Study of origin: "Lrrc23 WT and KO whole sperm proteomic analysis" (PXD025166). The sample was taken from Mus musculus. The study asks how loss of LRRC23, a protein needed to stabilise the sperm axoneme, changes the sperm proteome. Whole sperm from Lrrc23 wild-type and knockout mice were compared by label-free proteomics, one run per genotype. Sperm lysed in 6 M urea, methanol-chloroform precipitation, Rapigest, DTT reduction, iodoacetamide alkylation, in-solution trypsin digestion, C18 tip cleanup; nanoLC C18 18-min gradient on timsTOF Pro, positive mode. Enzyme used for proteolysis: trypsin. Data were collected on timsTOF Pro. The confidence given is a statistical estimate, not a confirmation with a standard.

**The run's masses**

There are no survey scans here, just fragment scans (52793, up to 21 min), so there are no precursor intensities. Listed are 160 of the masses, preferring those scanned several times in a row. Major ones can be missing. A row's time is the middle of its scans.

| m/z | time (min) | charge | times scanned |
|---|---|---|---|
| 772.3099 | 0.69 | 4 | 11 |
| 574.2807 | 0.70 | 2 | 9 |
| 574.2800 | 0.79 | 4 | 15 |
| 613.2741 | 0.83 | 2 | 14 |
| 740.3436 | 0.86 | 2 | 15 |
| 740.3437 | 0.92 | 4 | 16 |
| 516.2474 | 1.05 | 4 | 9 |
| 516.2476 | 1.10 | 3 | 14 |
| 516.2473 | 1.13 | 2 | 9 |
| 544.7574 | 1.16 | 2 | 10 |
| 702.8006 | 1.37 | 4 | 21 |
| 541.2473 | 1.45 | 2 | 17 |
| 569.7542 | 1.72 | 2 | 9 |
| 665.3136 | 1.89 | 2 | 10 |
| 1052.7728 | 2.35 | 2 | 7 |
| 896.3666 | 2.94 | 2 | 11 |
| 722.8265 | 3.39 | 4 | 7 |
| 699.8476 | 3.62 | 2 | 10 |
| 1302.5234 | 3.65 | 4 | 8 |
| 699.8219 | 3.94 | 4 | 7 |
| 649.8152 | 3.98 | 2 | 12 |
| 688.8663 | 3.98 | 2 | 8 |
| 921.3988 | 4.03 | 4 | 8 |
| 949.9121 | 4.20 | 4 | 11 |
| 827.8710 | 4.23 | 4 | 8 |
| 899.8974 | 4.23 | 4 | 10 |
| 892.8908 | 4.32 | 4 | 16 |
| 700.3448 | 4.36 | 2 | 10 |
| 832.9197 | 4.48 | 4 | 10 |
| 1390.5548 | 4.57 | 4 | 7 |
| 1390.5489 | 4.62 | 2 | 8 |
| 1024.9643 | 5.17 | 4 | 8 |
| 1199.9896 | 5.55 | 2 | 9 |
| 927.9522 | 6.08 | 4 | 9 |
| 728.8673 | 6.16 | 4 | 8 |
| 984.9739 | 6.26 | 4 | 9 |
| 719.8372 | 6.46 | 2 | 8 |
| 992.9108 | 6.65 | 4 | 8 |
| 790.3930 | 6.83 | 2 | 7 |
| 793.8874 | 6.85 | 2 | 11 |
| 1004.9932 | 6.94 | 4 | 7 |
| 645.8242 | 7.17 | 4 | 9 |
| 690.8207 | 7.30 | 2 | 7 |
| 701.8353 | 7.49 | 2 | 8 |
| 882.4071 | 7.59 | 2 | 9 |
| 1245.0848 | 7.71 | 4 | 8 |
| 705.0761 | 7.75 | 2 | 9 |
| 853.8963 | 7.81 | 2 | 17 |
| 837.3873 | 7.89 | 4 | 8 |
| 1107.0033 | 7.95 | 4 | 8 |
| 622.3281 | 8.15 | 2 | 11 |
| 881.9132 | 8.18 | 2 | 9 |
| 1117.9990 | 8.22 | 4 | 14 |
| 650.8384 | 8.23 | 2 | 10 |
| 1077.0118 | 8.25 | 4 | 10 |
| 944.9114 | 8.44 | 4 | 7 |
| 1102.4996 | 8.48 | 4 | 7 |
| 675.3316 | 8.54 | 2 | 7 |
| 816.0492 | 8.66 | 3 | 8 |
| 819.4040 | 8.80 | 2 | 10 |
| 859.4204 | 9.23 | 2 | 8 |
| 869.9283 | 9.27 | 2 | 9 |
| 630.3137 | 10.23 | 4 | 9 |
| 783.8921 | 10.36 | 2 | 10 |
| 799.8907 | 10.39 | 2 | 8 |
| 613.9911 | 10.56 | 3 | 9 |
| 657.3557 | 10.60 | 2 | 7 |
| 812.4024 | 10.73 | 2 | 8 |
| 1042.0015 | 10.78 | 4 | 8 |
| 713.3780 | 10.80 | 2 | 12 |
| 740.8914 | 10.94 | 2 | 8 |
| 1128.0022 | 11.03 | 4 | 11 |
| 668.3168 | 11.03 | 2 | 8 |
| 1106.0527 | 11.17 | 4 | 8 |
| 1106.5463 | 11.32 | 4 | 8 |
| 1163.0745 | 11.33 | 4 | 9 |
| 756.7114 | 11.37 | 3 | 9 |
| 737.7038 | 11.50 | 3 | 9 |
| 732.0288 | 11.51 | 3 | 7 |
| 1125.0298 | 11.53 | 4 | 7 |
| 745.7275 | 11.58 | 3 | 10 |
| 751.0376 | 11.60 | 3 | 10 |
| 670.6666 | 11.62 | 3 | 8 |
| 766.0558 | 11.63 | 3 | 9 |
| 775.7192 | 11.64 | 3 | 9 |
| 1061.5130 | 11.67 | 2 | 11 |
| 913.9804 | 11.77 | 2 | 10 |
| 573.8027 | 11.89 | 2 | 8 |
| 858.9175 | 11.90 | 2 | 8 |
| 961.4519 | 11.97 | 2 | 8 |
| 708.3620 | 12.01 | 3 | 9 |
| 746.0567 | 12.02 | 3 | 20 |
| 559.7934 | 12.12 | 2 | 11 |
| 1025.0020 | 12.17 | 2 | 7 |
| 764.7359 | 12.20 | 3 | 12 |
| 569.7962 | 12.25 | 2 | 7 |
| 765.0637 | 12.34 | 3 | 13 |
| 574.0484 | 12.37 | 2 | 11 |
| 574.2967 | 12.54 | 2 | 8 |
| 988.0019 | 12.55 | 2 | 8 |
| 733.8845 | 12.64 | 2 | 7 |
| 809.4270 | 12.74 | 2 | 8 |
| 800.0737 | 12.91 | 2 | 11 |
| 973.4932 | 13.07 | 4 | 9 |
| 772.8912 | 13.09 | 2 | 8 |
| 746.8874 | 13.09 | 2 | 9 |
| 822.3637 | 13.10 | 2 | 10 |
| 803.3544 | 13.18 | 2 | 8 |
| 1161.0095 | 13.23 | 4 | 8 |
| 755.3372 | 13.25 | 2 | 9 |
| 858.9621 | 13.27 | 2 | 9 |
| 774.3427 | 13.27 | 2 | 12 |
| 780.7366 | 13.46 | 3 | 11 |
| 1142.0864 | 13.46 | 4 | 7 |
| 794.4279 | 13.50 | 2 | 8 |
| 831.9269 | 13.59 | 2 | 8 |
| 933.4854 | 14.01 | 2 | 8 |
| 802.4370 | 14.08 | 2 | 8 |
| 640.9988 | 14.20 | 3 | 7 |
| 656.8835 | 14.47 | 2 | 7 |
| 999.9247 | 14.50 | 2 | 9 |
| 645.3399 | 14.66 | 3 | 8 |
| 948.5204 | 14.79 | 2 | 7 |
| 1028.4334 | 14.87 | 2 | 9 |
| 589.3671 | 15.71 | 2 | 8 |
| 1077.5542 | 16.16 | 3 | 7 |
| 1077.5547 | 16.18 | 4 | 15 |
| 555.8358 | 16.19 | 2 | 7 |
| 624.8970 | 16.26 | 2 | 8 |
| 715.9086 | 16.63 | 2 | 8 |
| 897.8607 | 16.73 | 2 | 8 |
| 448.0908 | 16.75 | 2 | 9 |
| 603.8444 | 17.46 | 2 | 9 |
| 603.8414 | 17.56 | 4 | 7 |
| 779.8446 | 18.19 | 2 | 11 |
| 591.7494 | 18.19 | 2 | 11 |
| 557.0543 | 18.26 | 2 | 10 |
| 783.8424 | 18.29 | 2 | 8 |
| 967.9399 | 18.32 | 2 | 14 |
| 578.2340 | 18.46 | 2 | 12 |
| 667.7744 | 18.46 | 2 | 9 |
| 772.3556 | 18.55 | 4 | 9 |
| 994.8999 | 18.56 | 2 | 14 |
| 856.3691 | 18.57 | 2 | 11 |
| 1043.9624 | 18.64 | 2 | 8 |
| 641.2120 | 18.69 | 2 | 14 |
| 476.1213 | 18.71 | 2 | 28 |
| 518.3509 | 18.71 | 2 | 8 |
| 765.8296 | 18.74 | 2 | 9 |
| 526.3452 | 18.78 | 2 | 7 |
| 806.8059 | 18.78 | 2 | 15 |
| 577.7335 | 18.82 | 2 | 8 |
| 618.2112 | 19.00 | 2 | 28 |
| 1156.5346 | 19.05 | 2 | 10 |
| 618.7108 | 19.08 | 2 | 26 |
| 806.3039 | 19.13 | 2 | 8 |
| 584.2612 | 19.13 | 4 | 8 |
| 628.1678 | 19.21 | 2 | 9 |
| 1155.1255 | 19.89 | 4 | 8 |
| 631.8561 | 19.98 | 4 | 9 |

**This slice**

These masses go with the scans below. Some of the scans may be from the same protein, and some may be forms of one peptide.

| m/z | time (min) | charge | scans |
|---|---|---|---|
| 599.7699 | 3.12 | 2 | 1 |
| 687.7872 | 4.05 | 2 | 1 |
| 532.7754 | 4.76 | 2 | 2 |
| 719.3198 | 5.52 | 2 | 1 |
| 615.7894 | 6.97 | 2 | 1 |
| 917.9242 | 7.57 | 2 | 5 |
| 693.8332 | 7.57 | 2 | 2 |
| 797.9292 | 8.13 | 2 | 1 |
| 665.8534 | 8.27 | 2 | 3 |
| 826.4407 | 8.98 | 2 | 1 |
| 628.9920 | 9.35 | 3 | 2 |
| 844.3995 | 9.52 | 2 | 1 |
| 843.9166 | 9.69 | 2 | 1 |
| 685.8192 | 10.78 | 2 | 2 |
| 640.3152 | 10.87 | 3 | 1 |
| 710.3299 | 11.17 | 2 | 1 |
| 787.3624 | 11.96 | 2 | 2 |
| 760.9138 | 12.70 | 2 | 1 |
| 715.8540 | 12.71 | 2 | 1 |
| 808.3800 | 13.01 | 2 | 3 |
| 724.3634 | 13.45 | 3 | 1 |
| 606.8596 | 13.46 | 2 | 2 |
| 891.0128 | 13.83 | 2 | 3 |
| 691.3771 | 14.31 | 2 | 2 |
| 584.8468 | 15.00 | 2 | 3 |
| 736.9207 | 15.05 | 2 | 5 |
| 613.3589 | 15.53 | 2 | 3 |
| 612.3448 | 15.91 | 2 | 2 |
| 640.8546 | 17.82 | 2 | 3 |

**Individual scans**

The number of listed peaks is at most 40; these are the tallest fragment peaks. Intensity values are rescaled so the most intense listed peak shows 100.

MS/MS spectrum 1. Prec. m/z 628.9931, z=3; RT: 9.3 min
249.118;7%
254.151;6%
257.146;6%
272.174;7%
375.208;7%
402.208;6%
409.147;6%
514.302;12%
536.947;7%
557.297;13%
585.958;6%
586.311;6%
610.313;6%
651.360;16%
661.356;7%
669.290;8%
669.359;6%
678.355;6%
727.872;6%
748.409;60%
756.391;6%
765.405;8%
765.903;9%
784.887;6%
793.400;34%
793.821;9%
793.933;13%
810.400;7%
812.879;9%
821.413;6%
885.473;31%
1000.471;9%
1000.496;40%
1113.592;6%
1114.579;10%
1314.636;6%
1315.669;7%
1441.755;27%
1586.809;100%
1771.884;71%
Identified fragments: 272.174 y2, 514.302 y4, 651.360 y5, 748.409 y6, 1113.592 y9, 557.297 y9++, 1441.755 y12, 793.400 y14++, 1771.884 y15, 885.473 b8, 1000.496 b9, 669.359 y11-NH3++, 756.391 y13-NH3++, 784.887 y14-NH3++
Proposed peptide: IWGSSQLIDHPHLEPR [99%]

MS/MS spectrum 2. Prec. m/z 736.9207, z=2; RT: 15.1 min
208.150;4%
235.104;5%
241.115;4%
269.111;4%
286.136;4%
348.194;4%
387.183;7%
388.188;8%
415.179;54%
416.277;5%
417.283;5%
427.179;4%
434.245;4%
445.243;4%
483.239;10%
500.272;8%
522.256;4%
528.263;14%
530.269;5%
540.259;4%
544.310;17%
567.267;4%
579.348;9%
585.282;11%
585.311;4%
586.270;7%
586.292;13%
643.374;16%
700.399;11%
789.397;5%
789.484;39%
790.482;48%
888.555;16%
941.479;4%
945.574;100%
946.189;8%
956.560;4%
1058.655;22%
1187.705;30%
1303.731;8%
Identified fragments: 579.348 y5, 789.484 y7, 888.555 y8, 945.574 y9, 1058.655 y10, 1187.705 y11, 286.136 b2, 415.179 b3, 528.263 b4, 585.282 b5, 567.267 b5-H2O, 387.183 a3, 500.272 a4, 445.243 int PLYA, 544.310 int PLYAV, 643.374 int PLYAVV
Proposed peptide: [Carbamidomethyl]-LDELGVPLYAVVK [70%]

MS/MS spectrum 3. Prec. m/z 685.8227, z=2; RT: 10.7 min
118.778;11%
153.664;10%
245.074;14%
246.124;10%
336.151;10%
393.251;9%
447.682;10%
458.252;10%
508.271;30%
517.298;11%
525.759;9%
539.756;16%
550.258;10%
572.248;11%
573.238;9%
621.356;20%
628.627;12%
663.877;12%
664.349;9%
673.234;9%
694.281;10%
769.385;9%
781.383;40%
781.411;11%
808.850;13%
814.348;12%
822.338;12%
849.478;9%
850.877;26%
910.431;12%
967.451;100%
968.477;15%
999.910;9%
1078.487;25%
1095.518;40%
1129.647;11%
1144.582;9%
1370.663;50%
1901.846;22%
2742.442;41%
Identified fragments: 393.251 y3, 508.271 y4, 621.356 y5, 781.383 y6, 910.431 y7, 967.451 y8, 1095.518 y9, 1078.487 y9-NH3, 539.756 y9-NH3++, 572.248 b6-H2O, 573.238 b6-NH3
Proposed peptide: AGFQGEC[Carbamidomethyl]IDFVK [99%]

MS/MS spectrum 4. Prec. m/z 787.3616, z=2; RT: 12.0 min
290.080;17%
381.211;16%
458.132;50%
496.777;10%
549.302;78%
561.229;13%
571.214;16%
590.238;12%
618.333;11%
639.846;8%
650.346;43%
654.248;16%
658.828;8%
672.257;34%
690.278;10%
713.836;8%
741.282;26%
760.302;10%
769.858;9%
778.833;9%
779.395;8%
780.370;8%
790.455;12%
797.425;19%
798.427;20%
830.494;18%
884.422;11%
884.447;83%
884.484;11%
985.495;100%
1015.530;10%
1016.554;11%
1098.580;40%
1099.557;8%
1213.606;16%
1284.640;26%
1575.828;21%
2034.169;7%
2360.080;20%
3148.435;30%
Identified fragments: 381.211 y3, 549.302 y5, 650.346 y6, 797.425 y7, 884.447 y8, 985.495 y9, 1098.580 y10, 1213.606 y11, 1284.640 y12, 290.080 b2, 690.278 b6, 713.836 y13-H2O++, 458.132 b4-H2O, 571.214 b5-H2O, 672.257 b6-H2O
Proposed peptide: EC[Carbamidomethyl]ADLTSFTPASFK [99%]

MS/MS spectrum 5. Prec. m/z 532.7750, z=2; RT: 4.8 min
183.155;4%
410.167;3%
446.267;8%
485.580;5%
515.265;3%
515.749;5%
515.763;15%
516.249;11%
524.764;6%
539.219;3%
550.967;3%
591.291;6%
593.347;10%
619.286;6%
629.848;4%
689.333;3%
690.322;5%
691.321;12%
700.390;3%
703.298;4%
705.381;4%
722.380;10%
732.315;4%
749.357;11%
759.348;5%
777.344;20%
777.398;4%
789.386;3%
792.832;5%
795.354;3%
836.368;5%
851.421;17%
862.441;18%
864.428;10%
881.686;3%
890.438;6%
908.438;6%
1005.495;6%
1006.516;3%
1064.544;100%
Identified fragments: 446.267 y4, 593.347 y5, 722.380 y6, 851.421 y7, 619.286 b4, 690.322 b5, 777.344 b6, 890.438 b7, 759.348 b6-H2O, 591.291 a4, 749.357 a6, 862.441 a7, 1064.544 parent
Proposed peptide: [Carbamidomethyl]-REEFASIR [60%] / RE[Carbamidomethyl]EFASIR [10%]
The peaks do not settle the modification site.

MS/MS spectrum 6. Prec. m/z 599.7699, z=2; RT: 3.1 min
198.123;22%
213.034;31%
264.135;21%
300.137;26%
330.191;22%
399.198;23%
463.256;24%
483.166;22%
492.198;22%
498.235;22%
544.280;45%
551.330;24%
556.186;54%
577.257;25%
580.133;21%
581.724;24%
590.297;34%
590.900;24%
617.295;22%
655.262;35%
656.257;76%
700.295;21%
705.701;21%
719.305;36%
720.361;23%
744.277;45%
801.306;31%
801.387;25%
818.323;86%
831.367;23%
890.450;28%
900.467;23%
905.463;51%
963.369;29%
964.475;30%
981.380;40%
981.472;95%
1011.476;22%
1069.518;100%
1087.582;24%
Identified fragments: 544.280 y4, 981.472 y8, 556.186 b4, 655.262 b5, 818.323 b6, 981.380 b7, 801.306 b6-NH3, 963.369 b7-H2O
Proposed peptide: [Carbamidomethyl]-C[Carbamidomethyl]SNHVYYAK [80%] / C[Carbamidomethyl]SNH[Carbamidomethyl]VYYAK [5%]
The peaks do not settle the modification site.

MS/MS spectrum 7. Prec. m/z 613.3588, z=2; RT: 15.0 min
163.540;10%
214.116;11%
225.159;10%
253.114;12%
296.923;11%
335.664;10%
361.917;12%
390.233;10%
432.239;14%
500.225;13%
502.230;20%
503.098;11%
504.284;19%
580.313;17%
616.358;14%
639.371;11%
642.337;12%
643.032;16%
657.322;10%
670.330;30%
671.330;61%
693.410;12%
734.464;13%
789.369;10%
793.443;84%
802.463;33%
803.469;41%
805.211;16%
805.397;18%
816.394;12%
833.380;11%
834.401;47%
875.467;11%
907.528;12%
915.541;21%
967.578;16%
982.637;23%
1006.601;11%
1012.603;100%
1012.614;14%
Identified fragments: 616.358 y5, 802.463 y7, 915.541 y8, 1012.603 y9, 214.116 b2
Proposed peptide: VNPLSVLE[Carbamidomethyl]AVK [35%]

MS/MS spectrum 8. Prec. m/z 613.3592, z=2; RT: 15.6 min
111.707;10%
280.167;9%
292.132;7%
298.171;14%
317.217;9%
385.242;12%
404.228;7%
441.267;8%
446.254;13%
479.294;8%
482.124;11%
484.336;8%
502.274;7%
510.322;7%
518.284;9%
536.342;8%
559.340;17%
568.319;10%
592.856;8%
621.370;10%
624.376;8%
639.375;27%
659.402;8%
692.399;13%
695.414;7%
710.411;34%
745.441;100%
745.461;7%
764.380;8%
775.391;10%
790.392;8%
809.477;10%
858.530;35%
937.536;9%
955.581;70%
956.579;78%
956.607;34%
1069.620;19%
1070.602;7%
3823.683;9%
Identified fragments: 317.217 y3, 446.254 y4, 559.340 y5, 745.441 y7, 858.530 y8, 955.581 y9, 1069.620 y10, 568.319 b5, 956.579 y9 isotope
Proposed peptide: [Carbamidomethyl]-VNPLSVLEAVK [90%]

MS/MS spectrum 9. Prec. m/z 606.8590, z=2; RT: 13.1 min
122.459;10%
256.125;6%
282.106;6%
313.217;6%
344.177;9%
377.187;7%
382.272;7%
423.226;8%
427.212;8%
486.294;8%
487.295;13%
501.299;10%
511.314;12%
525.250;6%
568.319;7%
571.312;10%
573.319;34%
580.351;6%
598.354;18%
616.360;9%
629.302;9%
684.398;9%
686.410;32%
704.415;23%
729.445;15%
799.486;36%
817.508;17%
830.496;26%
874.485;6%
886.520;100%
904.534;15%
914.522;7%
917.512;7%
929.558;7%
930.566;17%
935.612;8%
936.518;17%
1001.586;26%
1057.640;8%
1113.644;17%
Identified fragments: 486.294 y4, 573.319 y5, 686.410 y6, 799.486 y7, 886.520 y8, 1113.644 y11, 598.354 parent-NH3++
Proposed peptide: VGGLSLLSPELK [99%]

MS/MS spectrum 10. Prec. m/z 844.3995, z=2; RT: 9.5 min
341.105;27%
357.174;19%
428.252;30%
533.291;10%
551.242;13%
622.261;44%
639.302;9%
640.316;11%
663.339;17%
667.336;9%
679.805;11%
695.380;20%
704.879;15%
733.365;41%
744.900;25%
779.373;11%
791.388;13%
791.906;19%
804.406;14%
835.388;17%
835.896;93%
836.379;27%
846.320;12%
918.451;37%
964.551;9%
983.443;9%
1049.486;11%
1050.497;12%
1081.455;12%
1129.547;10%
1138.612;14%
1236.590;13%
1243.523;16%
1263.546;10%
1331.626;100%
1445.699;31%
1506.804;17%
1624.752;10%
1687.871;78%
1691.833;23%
Identified fragments: 533.291 y4, 733.365 y6, 804.406 y7, 918.451 y8, 1049.486 y9, 1331.626 y12, 357.174 b3, 639.302 b6, 551.242 b5-NH3, 835.388 parent-H2O++, 835.896 parent-NH3++, 1050.497 y9 isotope
Proposed peptide: QDLPNAMNAAEITD[Carbamidomethyl]K [35%]

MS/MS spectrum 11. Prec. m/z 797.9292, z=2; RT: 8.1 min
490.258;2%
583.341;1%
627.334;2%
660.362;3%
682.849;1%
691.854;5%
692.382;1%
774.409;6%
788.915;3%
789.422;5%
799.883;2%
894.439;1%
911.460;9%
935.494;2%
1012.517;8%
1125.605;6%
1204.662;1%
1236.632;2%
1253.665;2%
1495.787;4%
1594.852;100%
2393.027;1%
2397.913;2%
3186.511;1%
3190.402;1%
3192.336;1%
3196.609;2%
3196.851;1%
Identified fragments: 490.258 y4, 660.362 y6, 774.409 y7, 911.460 y8, 1012.517 y9, 1125.605 y10, 1253.665 y11, 627.334 y11++, 691.854 y12++, 1495.787 y13, 583.341 b5, 935.494 b8, 1204.662 b11, 894.439 y8-NH3, 1236.632 y11-NH3, 682.849 y12-H2O++, 788.915 parent-H2O++, 789.422 parent-NH3++, 1594.852 parent
Proposed peptide: VLEQLTHNAVVESR [99%]

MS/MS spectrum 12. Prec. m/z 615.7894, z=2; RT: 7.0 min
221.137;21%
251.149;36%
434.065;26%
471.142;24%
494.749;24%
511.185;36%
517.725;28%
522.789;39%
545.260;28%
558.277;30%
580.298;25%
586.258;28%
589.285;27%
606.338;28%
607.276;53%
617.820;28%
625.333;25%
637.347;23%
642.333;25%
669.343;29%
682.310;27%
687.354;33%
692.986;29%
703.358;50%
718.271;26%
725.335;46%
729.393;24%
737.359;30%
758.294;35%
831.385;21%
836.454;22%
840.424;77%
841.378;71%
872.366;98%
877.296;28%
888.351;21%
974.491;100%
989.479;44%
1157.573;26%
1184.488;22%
Identified fragments: 703.358 y6, 840.424 y7, 558.277 y9++, 511.185 b4-NH3, 607.276 parent-NH3++
Proposed peptide: DQFHLDDNVK [60%]

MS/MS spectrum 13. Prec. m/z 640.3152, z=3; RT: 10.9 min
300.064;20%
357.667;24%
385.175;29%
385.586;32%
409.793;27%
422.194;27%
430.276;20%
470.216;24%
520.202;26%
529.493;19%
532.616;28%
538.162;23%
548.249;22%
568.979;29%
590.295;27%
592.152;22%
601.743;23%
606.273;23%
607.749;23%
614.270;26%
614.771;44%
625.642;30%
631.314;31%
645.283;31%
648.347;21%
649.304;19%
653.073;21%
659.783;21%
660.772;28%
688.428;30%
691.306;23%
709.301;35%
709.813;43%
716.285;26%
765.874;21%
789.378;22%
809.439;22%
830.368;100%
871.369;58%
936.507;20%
Identified fragments: no ion series assigned
Proposed peptide: unassigned

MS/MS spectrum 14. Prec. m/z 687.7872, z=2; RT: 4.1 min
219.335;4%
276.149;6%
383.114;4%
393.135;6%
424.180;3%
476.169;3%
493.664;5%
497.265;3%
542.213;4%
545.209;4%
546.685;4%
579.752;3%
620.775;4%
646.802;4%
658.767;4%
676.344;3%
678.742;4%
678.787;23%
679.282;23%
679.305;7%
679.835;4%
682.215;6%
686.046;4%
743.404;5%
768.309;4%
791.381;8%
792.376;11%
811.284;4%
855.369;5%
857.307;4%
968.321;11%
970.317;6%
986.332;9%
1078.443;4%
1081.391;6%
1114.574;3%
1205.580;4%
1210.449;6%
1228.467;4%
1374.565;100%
Identified fragments: 676.344 y6, 791.381 y7, 579.752 y10++, 857.307 b8, 986.332 b9, 493.664 b9++, 1228.467 b11, 968.321 b9-H2O, 1081.391 b10-H2O, 1210.449 b11-H2O, 678.787 parent-H2O++, 679.282 parent-NH3++, 1374.565 parent
Proposed peptide: ESDDHDGTEIEK [99%]

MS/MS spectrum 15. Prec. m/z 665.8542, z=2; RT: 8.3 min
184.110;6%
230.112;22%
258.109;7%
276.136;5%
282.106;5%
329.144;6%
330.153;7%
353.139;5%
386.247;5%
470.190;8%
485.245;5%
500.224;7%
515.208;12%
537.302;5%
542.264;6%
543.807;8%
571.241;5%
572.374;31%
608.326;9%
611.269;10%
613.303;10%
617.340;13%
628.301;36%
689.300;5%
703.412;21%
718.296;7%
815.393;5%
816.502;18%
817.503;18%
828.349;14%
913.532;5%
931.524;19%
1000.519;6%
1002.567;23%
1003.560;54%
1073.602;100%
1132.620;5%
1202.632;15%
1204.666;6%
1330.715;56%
Identified fragments: 572.374 y5, 703.412 y6, 816.502 y7, 931.524 y8, 1002.567 y9, 1073.602 y10, 537.302 y10++, 1202.632 y11, 258.109 b2, 329.144 b3, 515.208 b5, 628.301 b6, 913.532 y8-H2O, 828.349 b8-H2O, 230.112 a2, 817.503 y7 isotope
Proposed peptide: [Carbamidomethyl]-AEAADLMSLKPK [65%] / AE[Carbamidomethyl]AADLMSLKPK [15%]
The peaks do not settle the modification site.

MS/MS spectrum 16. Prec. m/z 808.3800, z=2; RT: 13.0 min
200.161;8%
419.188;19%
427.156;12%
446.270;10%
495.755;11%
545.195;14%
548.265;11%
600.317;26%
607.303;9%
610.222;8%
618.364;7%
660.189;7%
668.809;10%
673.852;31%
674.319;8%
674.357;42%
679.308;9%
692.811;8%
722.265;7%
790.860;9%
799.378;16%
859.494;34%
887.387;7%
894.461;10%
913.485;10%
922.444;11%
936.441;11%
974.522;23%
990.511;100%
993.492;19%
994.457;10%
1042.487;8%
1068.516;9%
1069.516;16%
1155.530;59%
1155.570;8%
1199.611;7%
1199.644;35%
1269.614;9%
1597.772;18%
Identified fragments: 607.303 y5, 1068.516 y9, 1155.530 y10, 548.265 b5, 799.378 parent-H2O++
Proposed peptide: AEFLSFQEGDFPTK [60%]

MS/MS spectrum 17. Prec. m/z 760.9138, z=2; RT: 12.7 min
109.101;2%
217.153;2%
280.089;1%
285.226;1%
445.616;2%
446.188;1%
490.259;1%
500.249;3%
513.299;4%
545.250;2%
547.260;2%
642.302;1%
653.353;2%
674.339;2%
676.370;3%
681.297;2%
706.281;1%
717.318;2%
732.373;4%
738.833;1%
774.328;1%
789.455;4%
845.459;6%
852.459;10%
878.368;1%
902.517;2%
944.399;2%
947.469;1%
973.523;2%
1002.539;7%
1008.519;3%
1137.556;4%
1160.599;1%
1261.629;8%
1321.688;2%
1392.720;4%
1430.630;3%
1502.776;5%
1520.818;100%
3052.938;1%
Identified fragments: 732.373 y6, 845.459 y7, 1008.519 y8, 1137.556 y9, 1321.688 y11, 1392.720 y12, 513.299 b5, 676.370 b6, 789.455 b7, 1261.629 b11, 1520.818 parent
Proposed peptide: KAALEYLEDIDLK [99%]

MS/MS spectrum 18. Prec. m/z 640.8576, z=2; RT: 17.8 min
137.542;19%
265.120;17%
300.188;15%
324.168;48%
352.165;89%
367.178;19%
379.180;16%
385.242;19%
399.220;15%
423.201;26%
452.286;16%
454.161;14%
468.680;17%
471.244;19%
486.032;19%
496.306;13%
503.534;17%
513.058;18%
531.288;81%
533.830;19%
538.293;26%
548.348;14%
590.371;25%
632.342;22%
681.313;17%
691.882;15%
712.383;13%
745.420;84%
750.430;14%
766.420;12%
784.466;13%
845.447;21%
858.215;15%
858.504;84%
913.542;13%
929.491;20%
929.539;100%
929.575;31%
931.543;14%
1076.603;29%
Identified fragments: 531.288 y4, 632.342 y5, 745.420 y6, 858.504 y7, 929.539 y8, 1076.603 y9, 352.165 b2, 423.201 b3, 750.430 b6, 324.168 a2
Proposed peptide: [Carbamidomethyl]-FFALLTPTWK [85%]

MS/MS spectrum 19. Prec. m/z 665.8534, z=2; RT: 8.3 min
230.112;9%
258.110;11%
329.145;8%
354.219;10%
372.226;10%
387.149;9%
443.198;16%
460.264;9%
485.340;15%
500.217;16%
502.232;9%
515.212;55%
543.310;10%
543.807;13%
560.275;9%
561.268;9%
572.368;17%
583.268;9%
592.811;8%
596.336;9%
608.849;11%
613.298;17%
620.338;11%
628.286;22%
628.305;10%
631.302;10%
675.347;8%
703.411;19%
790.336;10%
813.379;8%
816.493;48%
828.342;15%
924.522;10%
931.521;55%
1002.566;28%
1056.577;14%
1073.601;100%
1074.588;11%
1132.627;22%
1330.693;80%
Identified fragments: 485.340 y4, 572.368 y5, 703.411 y6, 816.493 y7, 931.521 y8, 1002.566 y9, 1073.601 y10, 258.110 b2, 329.145 b3, 515.212 b5, 628.286 b6, 592.811 b11++, 1056.577 y10-NH3, 828.342 b8-H2O, 230.112 a2, 1330.693 parent, 387.149 int EAAD
Proposed peptide: [Carbamidomethyl]-AEAADLMSLKPK [60%] / AE[Carbamidomethyl]AADLMSLKPK [10%]
The peaks do not settle the modification site.

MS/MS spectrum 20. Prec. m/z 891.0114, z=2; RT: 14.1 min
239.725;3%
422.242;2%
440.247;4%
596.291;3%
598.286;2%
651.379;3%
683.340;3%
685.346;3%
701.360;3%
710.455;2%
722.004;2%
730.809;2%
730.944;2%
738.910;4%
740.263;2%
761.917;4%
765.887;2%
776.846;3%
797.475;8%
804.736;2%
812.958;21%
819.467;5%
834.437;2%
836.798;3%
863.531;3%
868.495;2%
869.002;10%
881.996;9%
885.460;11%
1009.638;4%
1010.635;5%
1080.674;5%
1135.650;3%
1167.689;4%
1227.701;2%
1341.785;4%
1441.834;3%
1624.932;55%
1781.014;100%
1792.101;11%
Identified fragments: 710.455 y6, 797.475 y7, 1009.638 y9, 1080.674 y10, 1167.689 y11, 1341.785 y13, 1624.932 y16, 812.958 y16++, 440.247 b4, 701.360 b7, 885.460 b9, 422.242 b4-H2O, 683.340 b7-H2O, 881.996 parent-H2O++, 1781.014 parent
Proposed peptide: [Carbamidomethyl]-VPSVSSSALVSSLHLLK [90%]

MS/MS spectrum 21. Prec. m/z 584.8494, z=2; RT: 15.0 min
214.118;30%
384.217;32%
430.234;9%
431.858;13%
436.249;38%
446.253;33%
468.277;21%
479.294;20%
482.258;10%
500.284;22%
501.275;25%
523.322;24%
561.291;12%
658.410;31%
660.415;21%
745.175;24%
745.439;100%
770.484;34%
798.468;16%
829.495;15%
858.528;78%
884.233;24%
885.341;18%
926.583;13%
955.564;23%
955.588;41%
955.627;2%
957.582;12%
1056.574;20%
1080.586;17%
Relative to scan 8, this peptide measures about 57.02 Da lighter. Recurring here: scan 8's y4, y7, y8 and y9.
Identified fragments: 446.253 y4, 658.410 y6, 745.439 y7, 858.528 y8, 955.588 y9, 214.118 b2
Proposed peptide: VNPLSVLEAVK [99%]

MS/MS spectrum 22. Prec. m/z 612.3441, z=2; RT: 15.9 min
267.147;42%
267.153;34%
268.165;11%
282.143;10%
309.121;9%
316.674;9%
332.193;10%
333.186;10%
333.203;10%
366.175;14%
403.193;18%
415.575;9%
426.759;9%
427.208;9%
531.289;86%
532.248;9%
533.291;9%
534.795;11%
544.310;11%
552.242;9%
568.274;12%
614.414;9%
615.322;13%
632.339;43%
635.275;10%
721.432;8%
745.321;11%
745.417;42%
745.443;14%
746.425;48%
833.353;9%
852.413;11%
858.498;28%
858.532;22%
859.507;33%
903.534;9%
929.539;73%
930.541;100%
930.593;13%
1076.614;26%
Relative to scan 18, this peptide measures about 57.03 Da lighter. The peaks in common include that scan's y4, y5, y6, y7, y8 and y9. Moved by the same mass: scan 18's b3 to 366.175.
Identified fragments: 333.186 y2, 531.289 y4, 632.339 y5, 316.674 y5++, 745.417 y6, 858.498 y7, 929.539 y8, 1076.614 y9, 366.175 b3, 615.322 y5-NH3, 267.147 a2, 332.193 int FAL
Proposed peptide: FFALLTPTWK [99%]

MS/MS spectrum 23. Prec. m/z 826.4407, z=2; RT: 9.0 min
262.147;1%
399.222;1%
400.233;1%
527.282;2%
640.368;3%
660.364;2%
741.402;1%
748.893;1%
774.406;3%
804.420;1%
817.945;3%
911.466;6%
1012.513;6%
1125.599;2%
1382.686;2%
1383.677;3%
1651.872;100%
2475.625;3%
Against scan 11, this peptide measures about 57.02 Da heavier. Shared peaks include that scan's y6, y7, y8, y9 and y10. Moved by the same mass: scan 11's b5 to 640.368.
Identified fragments: 262.147 y2, 660.364 y6, 774.406 y7, 911.466 y8, 1012.513 y9, 1125.599 y10, 1382.686 y12, 399.222 b3, 527.282 b4, 640.368 b5, 741.402 b6, 1651.872 parent
Proposed peptide: [Carbamidomethyl]-VLEQLTHNAVVESR [70%]

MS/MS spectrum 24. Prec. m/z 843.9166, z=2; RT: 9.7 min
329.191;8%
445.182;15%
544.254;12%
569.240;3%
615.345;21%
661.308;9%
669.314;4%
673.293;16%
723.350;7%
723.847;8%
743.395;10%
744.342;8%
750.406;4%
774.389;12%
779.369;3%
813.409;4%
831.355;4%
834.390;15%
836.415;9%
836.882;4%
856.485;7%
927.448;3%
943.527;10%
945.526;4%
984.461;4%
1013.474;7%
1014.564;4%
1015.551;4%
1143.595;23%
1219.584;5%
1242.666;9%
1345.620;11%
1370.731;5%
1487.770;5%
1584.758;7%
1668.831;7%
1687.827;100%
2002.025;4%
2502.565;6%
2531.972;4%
Identified fragments: 615.345 y5, 743.395 y6, 856.485 y7, 943.527 y8, 1014.564 y9, 1143.595 y10, 1242.666 y11, 1370.731 y12, 445.182 b3, 544.254 b4, 673.293 b5, 744.342 b6, 831.355 b7
Proposed peptide: [Carbamidomethyl]-MQQVEASLQPETLR [40%]

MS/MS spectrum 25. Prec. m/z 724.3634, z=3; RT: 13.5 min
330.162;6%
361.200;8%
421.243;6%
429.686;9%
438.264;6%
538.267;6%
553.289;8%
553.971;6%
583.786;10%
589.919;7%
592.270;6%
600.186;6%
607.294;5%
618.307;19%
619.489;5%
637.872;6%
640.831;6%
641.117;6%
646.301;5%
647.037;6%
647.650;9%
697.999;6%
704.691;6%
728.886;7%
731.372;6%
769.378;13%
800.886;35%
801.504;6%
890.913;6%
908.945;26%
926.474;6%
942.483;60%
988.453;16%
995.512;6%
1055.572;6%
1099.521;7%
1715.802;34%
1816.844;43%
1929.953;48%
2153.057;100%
Identified fragments: 618.307 y6, 942.483 y9, 1055.572 y10, 800.886 y14++, 1715.802 y15, 1816.844 y16, 908.945 y16++, 1929.953 y17, 438.264 b4-H2O, 553.289 b5-H2O, 330.162 int LTD
Proposed peptide: QLLTDFC[Carbamidomethyl]THLPNLPDSTAK [90%]

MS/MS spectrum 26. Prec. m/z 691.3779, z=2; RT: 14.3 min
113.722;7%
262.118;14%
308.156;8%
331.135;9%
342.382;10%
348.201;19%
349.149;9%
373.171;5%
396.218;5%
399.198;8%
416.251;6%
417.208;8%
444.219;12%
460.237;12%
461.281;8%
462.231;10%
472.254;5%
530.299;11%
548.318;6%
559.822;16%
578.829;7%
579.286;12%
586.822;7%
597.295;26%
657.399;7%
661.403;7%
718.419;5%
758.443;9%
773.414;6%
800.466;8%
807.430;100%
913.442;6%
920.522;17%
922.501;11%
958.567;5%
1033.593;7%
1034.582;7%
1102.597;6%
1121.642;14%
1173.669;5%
Identified fragments: 460.237 y5, 597.295 y6, 807.430 y8, 920.522 y9, 1033.593 y10, 262.118 b2, 349.149 b3, 462.231 b4, 922.501 b8, 559.822 b10++, 579.286 y6-H2O, 331.135 b3-H2O, 444.219 b4-H2O, 348.201 int PIH, 461.281 int LPIH
Proposed peptide: [Carbamidomethyl]-FGSLLPIHPVTSG [70%]

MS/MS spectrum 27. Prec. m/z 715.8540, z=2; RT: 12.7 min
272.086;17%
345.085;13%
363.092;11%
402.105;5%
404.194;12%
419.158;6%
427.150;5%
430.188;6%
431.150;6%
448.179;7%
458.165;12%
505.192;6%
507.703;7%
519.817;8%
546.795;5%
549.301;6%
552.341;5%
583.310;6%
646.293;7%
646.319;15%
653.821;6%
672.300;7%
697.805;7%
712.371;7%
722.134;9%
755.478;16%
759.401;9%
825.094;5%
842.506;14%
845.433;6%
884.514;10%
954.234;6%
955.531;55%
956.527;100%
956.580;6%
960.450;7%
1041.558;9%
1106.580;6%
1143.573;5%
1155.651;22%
Identified fragments: 404.194 y3, 646.319 y5, 759.401 y6, 955.531 y8, 1155.651 y10, 363.092 b3, 672.300 b6, 345.085 b3-H2O, 458.165 b4-H2O, 712.371 int PVIELC[Carbamidomethyl]
Proposed peptide: DC[Carbamidomethyl]SIPVIELC[Carbamidomethyl]PK [99%]

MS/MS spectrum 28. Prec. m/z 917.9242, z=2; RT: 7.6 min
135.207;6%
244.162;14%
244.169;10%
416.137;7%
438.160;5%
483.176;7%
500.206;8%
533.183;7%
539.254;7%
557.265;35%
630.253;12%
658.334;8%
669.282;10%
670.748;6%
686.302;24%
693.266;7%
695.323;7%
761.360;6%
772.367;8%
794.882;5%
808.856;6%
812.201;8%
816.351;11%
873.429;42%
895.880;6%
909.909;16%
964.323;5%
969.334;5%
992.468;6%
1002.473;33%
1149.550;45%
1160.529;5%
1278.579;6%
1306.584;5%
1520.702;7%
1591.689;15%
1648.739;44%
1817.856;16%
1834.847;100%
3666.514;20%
Identified fragments: 244.169 y2, 658.334 y6, 873.429 y8, 1002.473 y9, 1149.550 y10, 1278.579 y11, 1520.702 y13, 1648.739 y14, 557.265 b5, 686.302 b6, 1591.689 b14, 695.323 y12-NH3++, 539.254 b5-H2O, 669.282 b6-NH3, 816.351 b7-NH3, 1834.847 parent, 500.206 int QNQE
Proposed peptide: SVQNQEFETNEDGIPK [99%]

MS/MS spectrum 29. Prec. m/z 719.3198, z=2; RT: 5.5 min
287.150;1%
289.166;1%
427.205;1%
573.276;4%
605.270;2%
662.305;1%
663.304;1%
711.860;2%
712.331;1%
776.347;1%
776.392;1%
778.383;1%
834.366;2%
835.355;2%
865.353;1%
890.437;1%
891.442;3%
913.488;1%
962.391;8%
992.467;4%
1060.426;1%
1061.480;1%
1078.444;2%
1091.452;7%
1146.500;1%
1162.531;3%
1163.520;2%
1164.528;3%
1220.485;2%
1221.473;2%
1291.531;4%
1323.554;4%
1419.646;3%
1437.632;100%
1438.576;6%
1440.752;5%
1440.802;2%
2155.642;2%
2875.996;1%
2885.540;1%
Identified fragments: 605.270 y5, 865.353 y7, 573.276 b4, 962.391 b7, 1091.452 b8, 1220.485 b9, 1291.531 b10, 287.150 b2-NH3, 1437.632 parent
Proposed peptide: FRPD[Carbamidomethyl]MEEEEAK [45%] / [Carbamidomethyl]-FRPDMEEEEAK [15%]
The peaks do not settle the modification site.

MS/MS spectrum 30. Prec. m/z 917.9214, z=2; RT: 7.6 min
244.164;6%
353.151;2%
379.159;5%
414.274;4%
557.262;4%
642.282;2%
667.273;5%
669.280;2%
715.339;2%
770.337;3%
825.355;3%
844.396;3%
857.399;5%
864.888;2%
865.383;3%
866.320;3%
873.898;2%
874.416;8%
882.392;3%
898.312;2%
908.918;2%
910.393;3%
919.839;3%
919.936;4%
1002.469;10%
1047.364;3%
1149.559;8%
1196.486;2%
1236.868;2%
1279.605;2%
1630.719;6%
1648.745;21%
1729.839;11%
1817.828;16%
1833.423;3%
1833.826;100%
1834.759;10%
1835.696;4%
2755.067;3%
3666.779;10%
The same precursor as scan 28 and at about the same time. Recurring here: that scan's b5, y2, y9, y10 and y14.
Identified fragments: 244.164 y2, 414.274 y4, 1002.469 y9, 1149.559 y10, 1648.745 y14, 874.416 y15++, 557.262 b5, 1630.719 y14-H2O, 669.280 b6-NH3, 908.918 parent-H2O++
Proposed peptide: SVQNQEFETNEDGIPK [90%]

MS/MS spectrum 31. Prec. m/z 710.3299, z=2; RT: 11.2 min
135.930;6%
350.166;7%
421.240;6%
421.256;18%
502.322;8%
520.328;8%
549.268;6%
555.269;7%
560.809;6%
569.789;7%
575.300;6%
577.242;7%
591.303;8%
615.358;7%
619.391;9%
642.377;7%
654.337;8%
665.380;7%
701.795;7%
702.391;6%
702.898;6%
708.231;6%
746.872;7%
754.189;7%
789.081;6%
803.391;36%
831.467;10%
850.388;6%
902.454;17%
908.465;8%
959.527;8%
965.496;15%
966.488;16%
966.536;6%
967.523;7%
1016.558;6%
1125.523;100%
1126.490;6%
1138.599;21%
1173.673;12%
Identified fragments: 502.322 y4, 665.380 y5, 908.465 y7, 965.496 y8, 1125.523 y9, 1126.490 b9-H2O
Proposed peptide: FFC[Carbamidomethyl]GDQYILEK [99%]

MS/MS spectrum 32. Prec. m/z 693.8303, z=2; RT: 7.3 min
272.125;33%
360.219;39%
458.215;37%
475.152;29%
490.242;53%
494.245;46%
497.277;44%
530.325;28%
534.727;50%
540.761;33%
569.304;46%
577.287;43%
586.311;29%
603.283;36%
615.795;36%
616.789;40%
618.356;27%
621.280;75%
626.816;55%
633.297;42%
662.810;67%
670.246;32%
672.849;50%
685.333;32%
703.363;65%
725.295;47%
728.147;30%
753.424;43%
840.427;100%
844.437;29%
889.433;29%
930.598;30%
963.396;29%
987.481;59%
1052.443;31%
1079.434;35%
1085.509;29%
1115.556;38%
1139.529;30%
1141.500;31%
Identified fragments: 360.219 y3, 703.363 y6, 840.427 y7, 987.481 y8, 494.245 y8++, 1115.556 y9, 615.795 y10++, 272.125 b2, 1141.500 b9, 685.333 parent-NH3++
Proposed peptide: [Carbamidomethyl]-VDQFHLDDNVK [85%]

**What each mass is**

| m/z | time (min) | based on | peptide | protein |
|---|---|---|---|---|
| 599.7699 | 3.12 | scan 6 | [Carbamidomethyl]-C[Carbamidomethyl]SNHVYYAK (site uncertain) | Acrbp |
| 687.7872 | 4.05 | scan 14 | ESDDHDGTEIEK | Stk31 |
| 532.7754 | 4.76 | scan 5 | [Carbamidomethyl]-REEFASIR (uncertain) | Stk31, if the peptide is right |
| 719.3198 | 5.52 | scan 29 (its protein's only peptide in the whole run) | FRPD[Carbamidomethyl]MEEEEAK (only a guess) | Psmb7, if the peptide is right (rests on one peptide) |
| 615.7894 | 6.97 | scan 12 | DQFHLDDNVK (uncertain) | Stk31, if the peptide is right |
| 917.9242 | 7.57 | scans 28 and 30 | SVQNQEFETNEDGIPK | Stk31 |
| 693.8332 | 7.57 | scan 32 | [Carbamidomethyl]-VDQFHLDDNVK | Stk31 |
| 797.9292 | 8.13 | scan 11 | VLEQLTHNAVVESR | Ift122 |
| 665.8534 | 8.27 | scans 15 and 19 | [Carbamidomethyl]-AEAADLMSLKPK (uncertain) | Prxl2a, if the peptide is right |
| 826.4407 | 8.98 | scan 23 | [Carbamidomethyl]-VLEQLTHNAVVESR (uncertain) | Ift122, if the peptide is right |
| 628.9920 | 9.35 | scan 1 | IWGSSQLIDHPHLEPR | Ptpa |
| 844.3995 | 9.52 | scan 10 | QDLPNAMNAAEITD[Carbamidomethyl]K (only a guess) | Arf1 (or a close relative), if the peptide is right |
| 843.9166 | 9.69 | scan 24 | [Carbamidomethyl]-MQQVEASLQPETLR (only a guess) | Serpina3k (or a close relative), if the peptide is right |
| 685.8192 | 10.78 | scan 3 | AGFQGEC[Carbamidomethyl]IDFVK | Crybg3 |
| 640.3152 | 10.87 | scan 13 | unlabelled | - |
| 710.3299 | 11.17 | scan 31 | FFC[Carbamidomethyl]GDQYILEK | Crybg3 |
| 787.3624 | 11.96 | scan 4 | EC[Carbamidomethyl]ADLTSFTPASFK | Crybg3 |
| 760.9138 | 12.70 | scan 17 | KAALEYLEDIDLK | Prxl2a |
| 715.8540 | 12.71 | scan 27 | DC[Carbamidomethyl]SIPVIELC[Carbamidomethyl]PK | Crybg3 |
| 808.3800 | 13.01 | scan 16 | AEFLSFQEGDFPTK (uncertain) | Acrbp, if the peptide is right |
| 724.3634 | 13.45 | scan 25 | QLLTDFC[Carbamidomethyl]THLPNLPDSTAK | Cops4 |
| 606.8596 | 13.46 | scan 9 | VGGLSLLSPELK | Stk31 |
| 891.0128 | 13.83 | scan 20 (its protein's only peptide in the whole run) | [Carbamidomethyl]-VPSVSSSALVSSLHLLK | Copg1 (rests on one peptide) |
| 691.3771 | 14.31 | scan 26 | [Carbamidomethyl]-FGSLLPIHPVTSG (uncertain) | Ptpa, if the peptide is right |
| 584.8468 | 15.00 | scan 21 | VNPLSVLEAVK | Prxl2a |
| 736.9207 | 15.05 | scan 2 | [Carbamidomethyl]-LDELGVPLYAVVK (uncertain) | Prxl2a, if the peptide is right |
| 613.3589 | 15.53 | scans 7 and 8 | [Carbamidomethyl]-VNPLSVLEAVK | Prxl2a |
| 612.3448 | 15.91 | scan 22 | FFALLTPTWK | Acrbp |
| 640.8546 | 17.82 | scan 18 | [Carbamidomethyl]-FFALLTPTWK | Acrbp |

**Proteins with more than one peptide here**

- Scans 3, 4, 27 and 31: 4 peptides of Beta/gamma crystallin domain-containing protein 3 (Crybg3, Q80W49). These scans cover residues 418-429, 657-667 and 709-734 of its 1005 residues.
- Scans 6, 18 and 22: 2 peptides of Acrosin-binding protein (Acrbp, Q3V140). These scans cover residues 45-54 and 110-118 of its 540 residues. Scan 16 may belong here too.
- Scans 8, 17 and 21: 2 peptides of Peroxiredoxin-like 2A (Prxl2a, Q9CYH2). These scans cover residues 32-44 and 196-206 of its 218 residues. Scans 2, 7, 15 and 19 may belong here too.
- Scans 9, 14, 28, 30 and 32: 4 peptides of Serine/threonine-protein kinase 31 (Stk31, Q99MW1). These scans cover residues 656-667, 890-901 and 923-949 of its 1018 residues. Scans 5 and 12 may belong here too.